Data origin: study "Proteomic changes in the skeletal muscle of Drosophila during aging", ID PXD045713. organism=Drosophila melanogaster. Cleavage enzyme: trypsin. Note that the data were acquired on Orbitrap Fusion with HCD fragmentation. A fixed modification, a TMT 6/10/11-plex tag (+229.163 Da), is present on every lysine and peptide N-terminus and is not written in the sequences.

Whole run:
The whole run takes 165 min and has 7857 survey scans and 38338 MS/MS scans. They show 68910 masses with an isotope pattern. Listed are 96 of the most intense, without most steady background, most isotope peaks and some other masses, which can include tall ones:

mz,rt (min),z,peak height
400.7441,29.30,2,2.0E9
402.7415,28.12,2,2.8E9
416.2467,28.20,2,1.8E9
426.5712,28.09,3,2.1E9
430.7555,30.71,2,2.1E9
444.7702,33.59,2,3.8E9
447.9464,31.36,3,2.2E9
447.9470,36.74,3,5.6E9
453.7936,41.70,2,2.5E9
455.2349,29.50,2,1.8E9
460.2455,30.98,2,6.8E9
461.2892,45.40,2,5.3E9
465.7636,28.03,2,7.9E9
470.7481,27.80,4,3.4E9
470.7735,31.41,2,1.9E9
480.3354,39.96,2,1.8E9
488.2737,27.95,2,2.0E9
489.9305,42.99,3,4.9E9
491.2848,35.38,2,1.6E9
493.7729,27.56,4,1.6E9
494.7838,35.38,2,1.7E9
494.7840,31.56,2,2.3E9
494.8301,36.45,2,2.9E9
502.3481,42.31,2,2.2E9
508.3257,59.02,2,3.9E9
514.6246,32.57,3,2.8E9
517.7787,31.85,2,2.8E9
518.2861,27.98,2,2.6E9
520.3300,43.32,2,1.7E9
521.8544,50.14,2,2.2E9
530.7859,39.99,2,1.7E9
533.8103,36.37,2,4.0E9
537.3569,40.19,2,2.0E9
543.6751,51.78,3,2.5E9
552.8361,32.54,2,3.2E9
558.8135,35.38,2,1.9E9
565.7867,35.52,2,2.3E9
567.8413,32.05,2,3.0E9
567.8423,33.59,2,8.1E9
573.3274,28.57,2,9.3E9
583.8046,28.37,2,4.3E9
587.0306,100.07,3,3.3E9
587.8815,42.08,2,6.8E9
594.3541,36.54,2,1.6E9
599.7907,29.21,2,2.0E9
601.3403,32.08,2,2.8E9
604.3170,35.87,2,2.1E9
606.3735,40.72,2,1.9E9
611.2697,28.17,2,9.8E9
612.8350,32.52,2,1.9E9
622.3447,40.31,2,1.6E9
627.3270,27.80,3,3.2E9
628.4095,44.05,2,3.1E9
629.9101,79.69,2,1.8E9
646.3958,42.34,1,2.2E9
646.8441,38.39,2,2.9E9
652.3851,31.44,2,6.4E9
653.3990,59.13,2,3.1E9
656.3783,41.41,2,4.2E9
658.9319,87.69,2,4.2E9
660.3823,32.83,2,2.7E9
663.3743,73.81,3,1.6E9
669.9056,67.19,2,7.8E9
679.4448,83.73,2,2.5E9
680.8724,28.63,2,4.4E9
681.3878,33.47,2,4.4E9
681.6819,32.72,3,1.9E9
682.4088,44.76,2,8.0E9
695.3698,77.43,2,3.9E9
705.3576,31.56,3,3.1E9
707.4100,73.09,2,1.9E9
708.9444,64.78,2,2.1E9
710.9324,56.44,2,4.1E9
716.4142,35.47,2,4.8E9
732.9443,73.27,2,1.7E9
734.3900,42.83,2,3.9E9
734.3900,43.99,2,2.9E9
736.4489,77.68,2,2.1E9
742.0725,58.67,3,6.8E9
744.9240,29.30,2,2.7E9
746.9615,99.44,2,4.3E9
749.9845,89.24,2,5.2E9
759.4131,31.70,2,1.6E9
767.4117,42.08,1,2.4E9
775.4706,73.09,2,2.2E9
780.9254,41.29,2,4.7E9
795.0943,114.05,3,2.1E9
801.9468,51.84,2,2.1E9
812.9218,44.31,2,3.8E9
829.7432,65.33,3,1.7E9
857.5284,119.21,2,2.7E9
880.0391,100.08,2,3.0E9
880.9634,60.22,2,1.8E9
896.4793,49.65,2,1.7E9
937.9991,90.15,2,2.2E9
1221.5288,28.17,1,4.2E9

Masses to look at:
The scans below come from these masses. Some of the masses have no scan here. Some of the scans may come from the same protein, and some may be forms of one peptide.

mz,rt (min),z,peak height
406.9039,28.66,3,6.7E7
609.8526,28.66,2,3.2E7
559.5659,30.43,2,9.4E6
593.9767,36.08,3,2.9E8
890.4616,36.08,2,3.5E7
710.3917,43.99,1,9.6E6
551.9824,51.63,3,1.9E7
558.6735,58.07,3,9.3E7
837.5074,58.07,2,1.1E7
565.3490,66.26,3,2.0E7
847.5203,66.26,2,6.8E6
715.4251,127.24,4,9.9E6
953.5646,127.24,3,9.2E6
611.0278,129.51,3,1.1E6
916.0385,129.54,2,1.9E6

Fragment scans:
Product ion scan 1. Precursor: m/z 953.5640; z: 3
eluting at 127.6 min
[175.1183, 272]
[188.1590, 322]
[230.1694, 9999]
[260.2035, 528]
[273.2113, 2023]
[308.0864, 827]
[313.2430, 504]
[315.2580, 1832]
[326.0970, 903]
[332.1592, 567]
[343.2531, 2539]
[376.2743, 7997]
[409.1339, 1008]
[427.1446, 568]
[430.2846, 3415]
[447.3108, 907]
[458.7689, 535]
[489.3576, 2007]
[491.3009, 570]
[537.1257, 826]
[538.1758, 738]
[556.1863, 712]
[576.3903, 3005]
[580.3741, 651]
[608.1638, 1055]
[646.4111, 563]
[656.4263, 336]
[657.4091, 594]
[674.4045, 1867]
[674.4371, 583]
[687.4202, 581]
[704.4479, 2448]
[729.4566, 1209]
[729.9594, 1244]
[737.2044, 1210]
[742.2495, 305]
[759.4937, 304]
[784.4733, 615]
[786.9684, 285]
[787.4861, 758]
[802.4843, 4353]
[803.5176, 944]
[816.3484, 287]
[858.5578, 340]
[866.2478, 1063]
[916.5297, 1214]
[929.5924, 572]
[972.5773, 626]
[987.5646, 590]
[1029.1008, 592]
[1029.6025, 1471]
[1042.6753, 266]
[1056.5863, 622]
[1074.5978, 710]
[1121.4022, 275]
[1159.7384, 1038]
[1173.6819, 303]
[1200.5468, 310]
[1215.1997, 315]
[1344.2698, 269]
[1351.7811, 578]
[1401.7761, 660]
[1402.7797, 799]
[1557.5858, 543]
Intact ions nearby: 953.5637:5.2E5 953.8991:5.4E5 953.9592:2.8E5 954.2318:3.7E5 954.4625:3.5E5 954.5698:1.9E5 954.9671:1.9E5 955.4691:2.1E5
What it could be:
  ISPFLEASVIDAQVKPTLDK | secure
Source protein: Serine/threonine-protein phosphatase PP2A 65 kDa regulatory subunit (Pp2A-29B, P36179)
Fragment assignments: intact tag (230.17), y1 (376.27), y5 (802.48), b2 (430.28), b1 (343.25), b4 (674.40), a1 (315.26), y9(2+) isotope (729.96), b6 (916.53), y9(2+) (729.46), y6 (1159.74), b11 isotope (1402.78), b5 (787.49), b8 (1074.60), b11 (1401.78), y6(2+) (580.37), b8-18 (1056.59), y5-18 (784.47), b15(2+) (1029.10), b7 (987.56), y4-18 (687.42), y2 (491.30), int SPF (332.16), a4 (646.41), int AQVK (656.43), y18(2+) (1215.20), a5 (759.49), y10(2+) (786.97)

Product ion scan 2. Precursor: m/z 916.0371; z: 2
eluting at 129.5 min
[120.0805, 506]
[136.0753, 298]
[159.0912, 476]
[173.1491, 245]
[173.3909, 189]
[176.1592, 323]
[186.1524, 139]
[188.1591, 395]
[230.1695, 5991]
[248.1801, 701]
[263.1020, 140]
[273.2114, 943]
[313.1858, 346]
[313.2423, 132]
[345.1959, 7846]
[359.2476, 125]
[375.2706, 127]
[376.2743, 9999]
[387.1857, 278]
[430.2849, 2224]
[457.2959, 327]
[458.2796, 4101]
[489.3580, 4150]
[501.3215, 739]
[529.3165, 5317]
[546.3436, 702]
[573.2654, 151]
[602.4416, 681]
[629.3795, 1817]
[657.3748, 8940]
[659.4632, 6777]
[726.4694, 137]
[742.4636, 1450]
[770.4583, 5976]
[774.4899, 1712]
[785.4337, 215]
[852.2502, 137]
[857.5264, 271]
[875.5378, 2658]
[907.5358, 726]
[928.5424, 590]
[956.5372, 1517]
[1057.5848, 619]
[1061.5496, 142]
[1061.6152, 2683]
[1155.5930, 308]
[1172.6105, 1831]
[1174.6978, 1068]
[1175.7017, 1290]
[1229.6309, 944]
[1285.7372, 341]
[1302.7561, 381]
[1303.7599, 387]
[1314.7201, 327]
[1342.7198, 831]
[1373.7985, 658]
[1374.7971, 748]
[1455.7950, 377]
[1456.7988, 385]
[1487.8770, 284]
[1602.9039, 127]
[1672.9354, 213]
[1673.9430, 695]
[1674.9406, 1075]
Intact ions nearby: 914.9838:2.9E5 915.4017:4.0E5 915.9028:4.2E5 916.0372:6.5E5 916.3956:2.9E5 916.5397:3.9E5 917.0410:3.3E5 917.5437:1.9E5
What it could be:
  DIAQLWTDGLIK | secure
Source protein: 1-phosphatidylinositol 4,5-bisphosphate phosphodiesterase classes I and II (Plc21C, P25455)
Fragment assignments: y1 (376.27), b4 (657.37), b1 (345.20), y4 (659.46), intact tag (230.17), b5 (770.46), b3 (529.32), y2 (489.36), b2 (458.28), y7 (1061.62), y6 (875.54), a2 (430.28), b8 (1172.61), a4 (629.38), y5 (774.49), b6 (956.54), a5 (742.46), y8 isotope (1175.70), y8 (1174.70), b9 (1229.63), b10 (1342.72), y10 isotope (1374.80), a3 (501.32), y3 (602.44), y10 (1373.80), b7 (1057.58), a6 (928.54), immonium W (159.09), y9 isotope (1303.76), b11 isotope (1456.80), y9 (1302.76), b11 (1455.80), int IAQ (313.19), y9-17 (1285.74), a10 (1314.72), b8-17 (1155.59), int TDGL (387.19), y6-18 (857.53), y1-17 (359.25)

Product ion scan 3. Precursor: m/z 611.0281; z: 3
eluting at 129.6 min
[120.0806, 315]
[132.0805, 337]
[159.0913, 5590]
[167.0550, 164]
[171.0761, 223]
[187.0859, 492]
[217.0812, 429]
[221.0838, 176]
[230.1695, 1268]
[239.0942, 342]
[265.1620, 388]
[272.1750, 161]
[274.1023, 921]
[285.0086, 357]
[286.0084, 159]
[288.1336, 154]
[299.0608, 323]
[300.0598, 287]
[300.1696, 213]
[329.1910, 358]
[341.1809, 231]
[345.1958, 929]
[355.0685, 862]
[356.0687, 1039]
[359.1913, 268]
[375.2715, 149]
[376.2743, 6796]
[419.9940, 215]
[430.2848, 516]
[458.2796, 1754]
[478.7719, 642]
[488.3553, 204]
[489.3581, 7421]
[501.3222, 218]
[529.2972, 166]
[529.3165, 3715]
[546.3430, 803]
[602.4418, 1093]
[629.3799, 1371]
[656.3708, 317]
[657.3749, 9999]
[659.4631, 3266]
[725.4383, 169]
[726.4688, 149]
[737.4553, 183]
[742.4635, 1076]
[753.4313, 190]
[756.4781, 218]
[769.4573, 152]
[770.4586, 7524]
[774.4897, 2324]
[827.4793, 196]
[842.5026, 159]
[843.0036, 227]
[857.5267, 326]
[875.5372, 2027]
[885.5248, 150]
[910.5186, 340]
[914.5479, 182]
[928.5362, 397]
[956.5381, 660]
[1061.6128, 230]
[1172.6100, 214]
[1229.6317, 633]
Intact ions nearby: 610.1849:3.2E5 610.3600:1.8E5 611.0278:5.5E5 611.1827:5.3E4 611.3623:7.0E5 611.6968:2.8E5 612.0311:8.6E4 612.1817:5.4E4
Same neutral mass as scan 2, at another charge and at about the same time. Shared peaks include that scan's b9, y1, y2, y3, y4, y5, y6 and y7.
What it could be:
  DIAQLWTDGLIK | secure
Source protein: 1-phosphatidylinositol 4,5-bisphosphate phosphodiesterase classes I and II (Plc21C, P25455)
Fragment assignments: b4 (657.37), b5 (770.46), y2 (489.36), y1 (376.27), immonium W (159.09), b3 (529.32), y4 (659.46), y5 (774.49), y6 (875.54), b2 (458.28), a4 (629.38), intact tag (230.17), y3 (602.44), a5 (742.46), b1 (345.20), int TDG (274.10), b6 (956.54), b9 (1229.63), a2 (430.28), int TD (217.08), a6 (928.54), y6-18 (857.53), y7 (1061.61), a3 (501.32), y5-18 (756.48), b8 (1172.61), int LW (300.17), b5-17 (753.43), int LW-28 (272.18), int WT (288.13)

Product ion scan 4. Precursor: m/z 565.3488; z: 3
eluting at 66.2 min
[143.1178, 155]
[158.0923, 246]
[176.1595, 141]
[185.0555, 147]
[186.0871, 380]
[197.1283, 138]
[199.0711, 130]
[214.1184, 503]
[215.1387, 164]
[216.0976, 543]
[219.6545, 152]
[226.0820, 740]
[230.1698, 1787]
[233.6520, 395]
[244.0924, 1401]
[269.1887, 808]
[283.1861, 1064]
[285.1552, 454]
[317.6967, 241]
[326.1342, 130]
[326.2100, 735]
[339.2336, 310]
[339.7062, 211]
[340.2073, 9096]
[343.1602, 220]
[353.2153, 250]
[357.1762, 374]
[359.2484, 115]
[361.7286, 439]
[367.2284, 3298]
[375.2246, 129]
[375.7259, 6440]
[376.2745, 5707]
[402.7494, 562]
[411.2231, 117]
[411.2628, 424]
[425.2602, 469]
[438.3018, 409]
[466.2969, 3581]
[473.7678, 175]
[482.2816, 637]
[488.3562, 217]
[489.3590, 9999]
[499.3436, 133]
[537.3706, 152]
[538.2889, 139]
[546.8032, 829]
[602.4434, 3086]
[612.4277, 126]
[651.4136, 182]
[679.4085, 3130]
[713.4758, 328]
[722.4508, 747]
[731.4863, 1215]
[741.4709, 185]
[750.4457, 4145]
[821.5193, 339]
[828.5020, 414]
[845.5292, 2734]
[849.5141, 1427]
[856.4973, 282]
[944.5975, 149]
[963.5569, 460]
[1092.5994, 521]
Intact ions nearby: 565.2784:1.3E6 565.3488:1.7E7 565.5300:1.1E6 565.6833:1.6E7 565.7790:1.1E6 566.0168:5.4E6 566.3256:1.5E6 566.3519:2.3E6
What it could be:
  HVVNAVNEILK | secure
Source protein: transketolase (Tkt, Q9VHN7)
Fragment assignments: y2 (489.36), b4(2+) (340.21), b5(2+) (375.73), y1 (376.27), b5 (750.45), b2 (466.30), b1 (367.23), b4 (679.41), y3 (602.44), y5 (845.53), intact tag (230.17), b6 (849.51), int NE (244.09), y4 (731.49), b3(2+) (283.19), b8(2+) (546.80), a5 (722.45), int NE-18 (226.08), b7(2+) (482.28), int NE-28 (216.10), b8 (1092.60), int VN (214.12), b6(2+) (425.26), b7 (963.56), int VNA (285.16), y5-17 (828.50), a2 (438.30), b2(2+) (233.65), int NA (186.09), int NEI (357.18), a6 (821.52), y4-18 (713.48), a1 (339.23), int NA-28 (158.09), int VNE (343.16), a4 (651.41), b7-17(2+) (473.77), a3 (537.37), y6 (944.60), b8-17(2+) (538.29), y1-17 (359.25)

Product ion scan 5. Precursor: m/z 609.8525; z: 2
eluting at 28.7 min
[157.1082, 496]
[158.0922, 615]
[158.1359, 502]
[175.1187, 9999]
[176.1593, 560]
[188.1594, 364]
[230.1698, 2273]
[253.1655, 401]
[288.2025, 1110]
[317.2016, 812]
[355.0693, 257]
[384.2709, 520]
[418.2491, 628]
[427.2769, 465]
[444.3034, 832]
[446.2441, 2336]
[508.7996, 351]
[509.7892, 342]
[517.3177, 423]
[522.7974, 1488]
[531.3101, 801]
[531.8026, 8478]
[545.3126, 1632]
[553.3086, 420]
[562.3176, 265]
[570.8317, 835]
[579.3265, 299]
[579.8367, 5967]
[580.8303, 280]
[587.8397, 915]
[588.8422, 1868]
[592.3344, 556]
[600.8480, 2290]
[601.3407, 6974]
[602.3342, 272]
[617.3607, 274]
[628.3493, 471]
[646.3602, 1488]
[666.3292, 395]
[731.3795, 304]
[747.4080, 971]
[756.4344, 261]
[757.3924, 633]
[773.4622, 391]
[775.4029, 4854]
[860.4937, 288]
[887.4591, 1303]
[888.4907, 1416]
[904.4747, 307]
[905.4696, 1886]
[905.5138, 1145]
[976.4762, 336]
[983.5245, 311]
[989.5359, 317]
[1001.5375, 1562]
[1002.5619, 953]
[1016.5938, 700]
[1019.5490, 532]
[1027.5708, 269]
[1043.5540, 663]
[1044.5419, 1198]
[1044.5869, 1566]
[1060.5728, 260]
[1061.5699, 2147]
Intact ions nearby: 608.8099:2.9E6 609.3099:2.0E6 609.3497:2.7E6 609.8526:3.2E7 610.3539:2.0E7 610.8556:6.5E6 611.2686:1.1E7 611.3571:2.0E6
What it could be:
  SEVTELRR | probable
Source protein: Keratin, type I cytoskeletal 16 (KRT16, P08779, Homo sapiens) (or a close relative), a common contaminant
Fragment assignments: y1 (175.12), p-17(2+) (601.34), b5 (775.40), b2 (446.24), p-18(2+) (600.85), intact tag (230.17), b3 (545.31), b7 (1044.59), b7(2+) (522.80), b4 (646.36), b6 (888.49), a5 (747.41), y3 (444.30), b1 (317.20), a7 (1016.59), b5-18 (757.39), a2 (418.25), y1-17 (158.09), y1-18 (157.11), b4-18 (628.35), y3-17 (427.28), a3 (517.32), y6 (773.46), a6 (860.49), y6-17 (756.43)

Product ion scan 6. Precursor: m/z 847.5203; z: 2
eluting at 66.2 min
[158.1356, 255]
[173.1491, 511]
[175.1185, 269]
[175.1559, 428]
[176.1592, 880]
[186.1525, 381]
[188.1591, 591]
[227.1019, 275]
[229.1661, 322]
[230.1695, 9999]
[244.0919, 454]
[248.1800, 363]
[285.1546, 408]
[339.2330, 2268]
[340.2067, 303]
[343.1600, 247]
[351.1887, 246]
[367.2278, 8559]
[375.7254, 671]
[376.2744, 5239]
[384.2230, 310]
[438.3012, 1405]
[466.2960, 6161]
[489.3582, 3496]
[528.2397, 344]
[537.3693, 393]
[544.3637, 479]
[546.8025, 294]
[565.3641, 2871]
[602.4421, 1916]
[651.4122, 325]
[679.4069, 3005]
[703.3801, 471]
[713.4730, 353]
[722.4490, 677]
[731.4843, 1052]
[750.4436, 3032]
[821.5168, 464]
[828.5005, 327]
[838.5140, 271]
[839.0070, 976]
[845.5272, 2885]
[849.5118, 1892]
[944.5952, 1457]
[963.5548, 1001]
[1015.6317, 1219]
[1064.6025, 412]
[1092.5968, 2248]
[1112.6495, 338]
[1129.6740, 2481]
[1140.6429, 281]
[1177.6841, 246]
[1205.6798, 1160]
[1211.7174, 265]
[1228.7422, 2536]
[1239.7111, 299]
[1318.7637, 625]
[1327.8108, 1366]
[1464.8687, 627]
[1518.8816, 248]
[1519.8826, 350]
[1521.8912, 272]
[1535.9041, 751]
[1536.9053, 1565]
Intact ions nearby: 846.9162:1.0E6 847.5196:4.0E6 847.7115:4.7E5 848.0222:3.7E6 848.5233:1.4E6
The same neutral mass as scan 4, in a different charge state and at about the same time. The peaks in common include that scan's b8, b8(2+), y1, y2, y3, y4, y5 and y6.
What it could be:
  HVVNAVNEILK | secure
Source protein: transketolase (Tkt, Q9VHN7)
Fragment assignments: intact tag (230.17), b1 (367.23), b2 (466.30), y1 (376.27), y2 (489.36), b5 (750.44), b4 (679.41), y5 (845.53), b3 (565.36), y9 (1228.74), y8 (1129.67), a1 (339.23), b8 (1092.60), y3 (602.44), b6 (849.51), y6 (944.60), a2 (438.30), y10 (1327.81), y7 (1015.63), b9 (1205.68), y4 (731.48), b7 (963.55), p-17(2+) (839.01), a5 (722.45), b5(2+) (375.73), b10 (1318.76), a6 (821.52), int NE (244.09), a8 (1064.60), int VNA (285.15), a3 (537.37), y4-18 (713.47), y8-17 (1112.65), y5-17 (828.50), a4 (651.41), int VVNA (384.22), b8(2+) (546.80), p-18(2+) (838.51), y9-17 (1211.72), int VNE (343.16), a9 (1177.68)

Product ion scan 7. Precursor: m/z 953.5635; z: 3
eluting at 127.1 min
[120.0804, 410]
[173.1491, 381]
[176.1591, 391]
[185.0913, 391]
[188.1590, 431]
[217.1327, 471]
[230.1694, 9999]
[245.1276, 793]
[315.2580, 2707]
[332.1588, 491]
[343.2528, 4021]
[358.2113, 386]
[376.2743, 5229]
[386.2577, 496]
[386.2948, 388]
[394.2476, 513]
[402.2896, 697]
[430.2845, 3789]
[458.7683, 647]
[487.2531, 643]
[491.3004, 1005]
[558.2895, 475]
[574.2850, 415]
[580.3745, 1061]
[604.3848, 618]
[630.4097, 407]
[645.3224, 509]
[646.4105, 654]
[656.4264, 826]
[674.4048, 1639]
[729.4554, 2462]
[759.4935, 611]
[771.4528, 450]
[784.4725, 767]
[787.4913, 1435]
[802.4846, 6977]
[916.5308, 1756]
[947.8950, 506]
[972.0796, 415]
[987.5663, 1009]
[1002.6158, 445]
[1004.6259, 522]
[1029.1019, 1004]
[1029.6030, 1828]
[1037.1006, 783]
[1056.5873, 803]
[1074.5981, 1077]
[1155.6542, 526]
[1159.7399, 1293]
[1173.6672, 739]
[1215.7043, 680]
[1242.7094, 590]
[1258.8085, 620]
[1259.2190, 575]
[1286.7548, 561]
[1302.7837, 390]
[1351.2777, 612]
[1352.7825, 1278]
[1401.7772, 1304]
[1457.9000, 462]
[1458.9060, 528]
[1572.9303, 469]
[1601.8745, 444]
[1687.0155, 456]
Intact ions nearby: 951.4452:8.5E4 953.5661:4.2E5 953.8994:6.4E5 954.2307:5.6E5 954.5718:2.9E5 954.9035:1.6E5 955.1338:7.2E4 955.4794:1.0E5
Same precursor as scan 1 and at about the same time. Shared peaks include that scan's b11, b15(2+), y1, y2, y5, y6, y6(2+) and y9(2+).
What it could be:
  ISPFLEASVIDAQVKPTLDK | secure
Source protein: Serine/threonine-protein phosphatase PP2A 65 kDa regulatory subunit (Pp2A-29B, P36179)
Fragment assignments: intact tag (230.17), y5 (802.48), y1 (376.27), b1 (343.25), b2 (430.28), a1 (315.26), y9(2+) (729.46), b15(2+) isotope (1029.60), b6 (916.53), b4 (674.40), b5 (787.49), b11 (1401.78), y6 (1159.74), b8 (1074.60), y6(2+) (580.37), b7 (987.57), y2 (491.30), b15(2+) (1029.10), int AQVK (656.43), b8-18 (1056.59), int PF (245.13), y5-18 (784.47), b9 (1173.67), a2 (402.29), a4 (646.41), int PFLE (487.25), y7 (1258.81), y3 (604.38), a5 (759.49), b10 (1286.75), y9 isotope (1458.91), b9-18 (1155.65), int PFLEAS (645.32), p-17(3+) (947.90), int SPF (332.16), int PFLEA (558.29), int PF-28 (217.13), y10 (1572.93), y9 (1457.90), y14(2+) (972.08), immonium F (120.08), int SP (185.09), int PFL (358.21)

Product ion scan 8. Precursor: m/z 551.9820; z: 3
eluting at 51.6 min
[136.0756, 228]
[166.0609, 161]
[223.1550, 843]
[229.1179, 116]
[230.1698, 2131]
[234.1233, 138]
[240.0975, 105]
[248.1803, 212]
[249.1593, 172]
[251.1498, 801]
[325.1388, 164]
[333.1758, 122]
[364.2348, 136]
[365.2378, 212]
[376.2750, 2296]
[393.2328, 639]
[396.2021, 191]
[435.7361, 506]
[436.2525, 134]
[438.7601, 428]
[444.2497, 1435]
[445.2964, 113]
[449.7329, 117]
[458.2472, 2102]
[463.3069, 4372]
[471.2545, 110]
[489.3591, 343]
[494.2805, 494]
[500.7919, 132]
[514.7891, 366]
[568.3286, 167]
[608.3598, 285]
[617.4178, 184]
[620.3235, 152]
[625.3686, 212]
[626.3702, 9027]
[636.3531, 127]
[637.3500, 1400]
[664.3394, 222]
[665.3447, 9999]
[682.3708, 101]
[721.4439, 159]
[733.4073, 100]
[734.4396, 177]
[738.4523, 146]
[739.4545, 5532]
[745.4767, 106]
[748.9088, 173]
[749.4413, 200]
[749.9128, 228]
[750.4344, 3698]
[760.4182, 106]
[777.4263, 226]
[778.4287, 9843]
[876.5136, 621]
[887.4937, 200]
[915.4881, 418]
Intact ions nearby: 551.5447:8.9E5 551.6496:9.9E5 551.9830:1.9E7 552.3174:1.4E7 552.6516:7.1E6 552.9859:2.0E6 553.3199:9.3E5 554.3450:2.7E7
What it could be:
  YTGNLHLYSK | secure
Source protein: Dolichyl-diphosphooligosaccharide--protein glycosyltransferase subunit 1 (CG33303-RA, R9S0M5)
Fragment assignments: b4 (665.34), b5 (778.43), y3 (626.37), y4 (739.45), y2 (463.31), a5 (750.43), y1 (376.28), intact tag (230.17), b6(2+) (458.25), a4 (637.35), y2-18(2+) (223.16), int LH (251.15), b1 (393.23), y5 (876.51), b2 (494.28), y5(2+) (438.76), b6 (915.49), b7(2+) (514.79), y3-18 (608.36), immonium Y (136.08), a1 (365.24), a6 (887.49), y4-18 (721.44), int LHL (364.23), b6-17(2+) (449.73), y2-18 (445.30), b5-18 (760.42)

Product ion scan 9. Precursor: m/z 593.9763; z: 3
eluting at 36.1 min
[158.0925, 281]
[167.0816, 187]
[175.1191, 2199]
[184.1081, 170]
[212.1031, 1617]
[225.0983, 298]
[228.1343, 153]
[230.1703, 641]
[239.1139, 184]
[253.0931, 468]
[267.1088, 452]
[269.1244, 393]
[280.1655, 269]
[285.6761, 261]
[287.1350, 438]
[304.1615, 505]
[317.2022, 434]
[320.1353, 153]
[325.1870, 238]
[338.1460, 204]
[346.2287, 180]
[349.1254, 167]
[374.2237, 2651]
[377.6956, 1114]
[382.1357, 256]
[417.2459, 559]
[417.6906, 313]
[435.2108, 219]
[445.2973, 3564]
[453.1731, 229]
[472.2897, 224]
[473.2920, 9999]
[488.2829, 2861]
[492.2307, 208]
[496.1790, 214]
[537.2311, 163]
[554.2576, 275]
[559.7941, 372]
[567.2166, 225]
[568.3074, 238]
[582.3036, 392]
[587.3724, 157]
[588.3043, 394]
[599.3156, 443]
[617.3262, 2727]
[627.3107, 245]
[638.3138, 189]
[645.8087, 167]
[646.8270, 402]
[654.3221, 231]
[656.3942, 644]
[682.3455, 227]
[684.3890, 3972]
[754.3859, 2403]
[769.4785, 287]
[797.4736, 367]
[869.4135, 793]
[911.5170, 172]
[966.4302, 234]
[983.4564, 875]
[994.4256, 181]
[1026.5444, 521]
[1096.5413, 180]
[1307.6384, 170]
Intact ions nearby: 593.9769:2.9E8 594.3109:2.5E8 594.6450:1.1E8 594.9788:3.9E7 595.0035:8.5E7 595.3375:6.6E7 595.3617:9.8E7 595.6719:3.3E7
What it could be:
  SGVPNLNDHEAIER | secure
Source protein: LD34461p (Tom20, Q95RF6)
Fragment assignments: b3 (473.29), b5 (684.39), a3 (445.30), y4 (488.28), y5 (617.33), b2 (374.22), y6 (754.39), y1 (175.12), int PN (212.10), y6(2+) (377.70), y8 (983.46), y7 (869.41), a5 (656.39), intact tag (230.17), y3 (417.25), b8 (1026.54), y2 (304.16), int DH (253.09), int HE (267.11), y5-18 (599.32), y2-17 (287.14), b1 (317.20), b10(2+) (646.83), p-17(3+) (588.30), b9(2+) (582.30), b6 (797.47), int DH-28 (225.10), a6 (769.48), y1-17 (158.09), int PNLND (554.26), int DHE (382.14), int PNL (325.19), y8-17 (966.43), y11(2+) (654.32), int DHEA (453.17), b11(2+) (682.35), y7(2+) (435.21), int NDHE (496.18), y8(2+) (492.23), int HEA (338.15), b10-17(2+) (638.31), int HE-28 (239.11), a2 (346.23), y9 (1096.54), b7 (911.52), int PN-28 (184.11), y11 (1307.64), y11-17(2+) (645.81), int HEA-18 (320.14), int NL (228.13)

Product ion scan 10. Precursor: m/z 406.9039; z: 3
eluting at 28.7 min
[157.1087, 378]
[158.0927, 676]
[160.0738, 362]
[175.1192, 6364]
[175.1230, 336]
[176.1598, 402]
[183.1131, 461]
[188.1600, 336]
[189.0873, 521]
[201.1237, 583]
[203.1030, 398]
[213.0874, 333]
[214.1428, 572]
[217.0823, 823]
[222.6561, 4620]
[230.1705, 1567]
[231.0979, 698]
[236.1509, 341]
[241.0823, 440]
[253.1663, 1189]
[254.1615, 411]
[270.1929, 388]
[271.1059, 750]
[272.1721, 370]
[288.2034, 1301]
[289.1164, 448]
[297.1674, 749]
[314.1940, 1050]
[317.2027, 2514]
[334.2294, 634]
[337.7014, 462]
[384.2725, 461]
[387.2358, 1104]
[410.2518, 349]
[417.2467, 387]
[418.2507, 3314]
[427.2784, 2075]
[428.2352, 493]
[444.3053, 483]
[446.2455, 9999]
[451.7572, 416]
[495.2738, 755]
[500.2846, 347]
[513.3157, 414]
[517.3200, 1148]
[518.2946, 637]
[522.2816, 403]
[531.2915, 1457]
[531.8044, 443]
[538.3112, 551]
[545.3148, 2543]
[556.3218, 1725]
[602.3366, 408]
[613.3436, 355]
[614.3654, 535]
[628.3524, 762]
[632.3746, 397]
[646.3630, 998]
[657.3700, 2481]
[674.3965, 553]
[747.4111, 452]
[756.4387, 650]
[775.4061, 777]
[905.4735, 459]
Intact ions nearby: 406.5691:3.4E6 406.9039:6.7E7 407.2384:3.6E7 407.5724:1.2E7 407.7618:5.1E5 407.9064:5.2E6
Same neutral mass as scan 5, at another charge and at about the same time. Recurring here: that scan's b1, b2, b3, b4, b5, y1 and y3.
What it could be:
  SEVTELRR | secure
Source protein: Keratin, type I cytoskeletal 16 (KRT16, P08779, Homo sapiens) (or a close relative), a common contaminant
Fragment assignments: b2 (446.25), y1 (175.12), y3(2+) (222.66), a2 (418.25), b3 (545.31), b1 (317.20), y5-17 (657.37), y3-17 (427.28), y4-17 (556.32), intact tag (230.17), a3 (517.32), y6(2+) (387.24), y2-17 (314.19), b4 (646.36), b5 (775.41), b4-18 (628.35), int TE (231.10), y1-17 (158.09), y6-17 (756.44), int VT (201.12), y3-17(2+) (214.14), y5 (674.40), b2-18 (428.24), y3 (444.31), y5(2+) (337.70), int VT-18 (183.11), a5 (747.41), y7(2+) (451.76), int TE-28 (203.10), int LR (270.19), y1-18 (157.11), int TELR (500.28), int TE-18 (213.09)

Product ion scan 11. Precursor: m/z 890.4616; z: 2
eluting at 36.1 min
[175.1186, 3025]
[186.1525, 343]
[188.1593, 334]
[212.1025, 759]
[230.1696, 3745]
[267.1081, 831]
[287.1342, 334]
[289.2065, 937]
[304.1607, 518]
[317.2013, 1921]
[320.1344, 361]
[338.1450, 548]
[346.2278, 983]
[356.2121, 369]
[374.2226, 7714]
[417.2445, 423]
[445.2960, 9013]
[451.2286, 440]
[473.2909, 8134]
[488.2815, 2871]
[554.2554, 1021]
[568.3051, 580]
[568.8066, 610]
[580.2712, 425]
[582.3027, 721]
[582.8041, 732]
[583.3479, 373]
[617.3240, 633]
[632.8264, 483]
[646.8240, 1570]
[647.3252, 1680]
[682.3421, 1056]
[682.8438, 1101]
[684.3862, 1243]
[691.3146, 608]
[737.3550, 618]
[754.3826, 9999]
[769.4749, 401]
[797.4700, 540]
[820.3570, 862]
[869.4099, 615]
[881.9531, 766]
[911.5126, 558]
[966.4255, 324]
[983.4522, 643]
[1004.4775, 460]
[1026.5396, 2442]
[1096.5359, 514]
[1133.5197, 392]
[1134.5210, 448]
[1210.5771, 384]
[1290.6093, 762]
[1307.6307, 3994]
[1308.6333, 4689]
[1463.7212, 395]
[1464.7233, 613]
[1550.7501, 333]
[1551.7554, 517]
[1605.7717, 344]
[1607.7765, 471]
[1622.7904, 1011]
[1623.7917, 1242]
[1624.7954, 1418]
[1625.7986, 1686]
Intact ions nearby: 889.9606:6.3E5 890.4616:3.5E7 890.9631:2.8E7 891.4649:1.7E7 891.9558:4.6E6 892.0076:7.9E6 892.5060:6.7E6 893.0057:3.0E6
Same neutral mass as scan 9, at another charge and at about the same time. Recurring here: that scan's y3, y4, y5, y6, y7, y8, y9 and y11.
What it could be:
  SGVPNLNDHEAIER | secure
Source protein: LD34461p (Tom20, Q95RF6)
Fragment assignments: y6 (754.38), a3 (445.30), b3 (473.29), b2 (374.22), y11 isotope (1308.63), y11 (1307.63), intact tag (230.17), y1 (175.12), y4 (488.28), b8 (1026.54), b1 (317.20), b10(2+) isotope (647.33), b10(2+) (646.82), b5 (684.39), b11(2+) isotope (682.84), b11(2+) (682.34), int PNLND (554.26), a2 (346.23), a1 (289.21), int HE (267.11), p-17(2+) (881.95), y11-17 (1290.61), int PN (212.10), b9(2+) isotope (582.80), b9(2+) (582.30), y8 (983.45), y5 (617.32), y6-17 (737.36), y7 (869.41), y13 isotope (1464.72), int PNLNDH (691.31), b7 (911.51), int HEA (338.15), b6 (797.47), y2 (304.16), y9 (1096.54), int HEAI (451.23), y3 (417.24), a6 (769.47), y13 (1463.72), y10 (1210.58), b2-18 (356.21), int HEA-18 (320.13), y2-17 (287.13), y8-17 (966.43)

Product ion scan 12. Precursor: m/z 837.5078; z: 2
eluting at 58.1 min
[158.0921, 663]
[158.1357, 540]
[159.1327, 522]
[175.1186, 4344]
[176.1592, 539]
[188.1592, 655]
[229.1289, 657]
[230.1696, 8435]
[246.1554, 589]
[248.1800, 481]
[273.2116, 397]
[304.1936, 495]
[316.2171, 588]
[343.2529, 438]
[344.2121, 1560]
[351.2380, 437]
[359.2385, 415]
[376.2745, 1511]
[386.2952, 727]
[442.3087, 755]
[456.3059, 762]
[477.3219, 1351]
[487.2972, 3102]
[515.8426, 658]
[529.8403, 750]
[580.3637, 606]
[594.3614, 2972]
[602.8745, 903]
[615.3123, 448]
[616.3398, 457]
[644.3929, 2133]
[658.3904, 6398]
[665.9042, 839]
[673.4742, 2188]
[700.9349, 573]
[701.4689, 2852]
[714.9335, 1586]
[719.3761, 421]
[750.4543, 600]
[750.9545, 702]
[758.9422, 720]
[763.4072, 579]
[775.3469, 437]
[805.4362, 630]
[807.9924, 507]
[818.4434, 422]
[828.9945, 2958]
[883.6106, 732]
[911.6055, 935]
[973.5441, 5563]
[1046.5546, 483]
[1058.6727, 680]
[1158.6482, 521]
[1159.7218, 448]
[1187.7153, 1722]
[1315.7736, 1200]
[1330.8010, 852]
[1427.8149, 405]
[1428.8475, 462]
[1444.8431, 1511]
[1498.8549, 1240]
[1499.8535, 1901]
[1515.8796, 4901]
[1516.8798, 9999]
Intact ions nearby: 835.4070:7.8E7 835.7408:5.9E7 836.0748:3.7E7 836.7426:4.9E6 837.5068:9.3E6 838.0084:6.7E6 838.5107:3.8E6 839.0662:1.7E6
What it could be:
  NKPIFEQIAR | secure
Source protein: Tiggrin (Tig, Q9VMD9)
Fragment assignments: intact tag (230.17), b7(2+) (658.39), y8 (973.54), y1 (175.12), y4 (487.30), b6(2+) (594.36), p-17(2+) (828.99), b2 (701.47), a2 (673.47), b6 (1187.72), b8(2+) (714.93), b1 (344.21), b7 (1315.77), b4 (911.61), y9 (1330.80), y9(2+) (665.90), b5(2+) (529.84), a4 (883.61), b9(2+) isotope (750.95), b5 (1058.67), y1-17 (158.09), y2-17 (229.13), b9(2+) (750.45), y2 (246.16), a1 (316.22), y6 (763.41), b8 (1428.85), y5 (616.34), int PIFEQ (615.31), a6 (1159.72), y3 (359.24)

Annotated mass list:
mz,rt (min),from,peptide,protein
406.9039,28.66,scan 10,SEVTELRR,"KRT16 of Homo sapiens (or a close relative), a contaminant"
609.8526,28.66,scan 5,SEVTELRR,"KRT16 of Homo sapiens (or a close relative), a contaminant"
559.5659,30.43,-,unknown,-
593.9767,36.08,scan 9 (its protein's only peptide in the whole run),SGVPNLNDHEAIER,Tom20 (rests on one peptide)
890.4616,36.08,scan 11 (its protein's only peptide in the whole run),SGVPNLNDHEAIER,Tom20 (rests on one peptide)
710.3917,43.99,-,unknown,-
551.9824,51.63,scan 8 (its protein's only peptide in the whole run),YTGNLHLYSK,Dolichyl-diphosphooligosaccharide--protein glycosyltransferase subunit 1 (R9S0M5) (rests on one peptide)
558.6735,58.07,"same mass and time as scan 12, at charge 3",NKPIFEQIAR,Tig
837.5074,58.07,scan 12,NKPIFEQIAR,Tig
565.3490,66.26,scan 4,HVVNAVNEILK,Tkt
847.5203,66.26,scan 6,HVVNAVNEILK,Tkt
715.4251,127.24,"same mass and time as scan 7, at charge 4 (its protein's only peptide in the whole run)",ISPFLEASVIDAQVKPTLDK,Pp2A-29B (rests on one peptide)
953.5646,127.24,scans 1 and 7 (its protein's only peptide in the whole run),ISPFLEASVIDAQVKPTLDK,Pp2A-29B (rests on one peptide)
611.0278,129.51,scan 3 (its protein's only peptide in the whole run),DIAQLWTDGLIK,Plc21C (rests on one peptide)
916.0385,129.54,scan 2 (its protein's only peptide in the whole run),DIAQLWTDGLIK,Plc21C (rests on one peptide)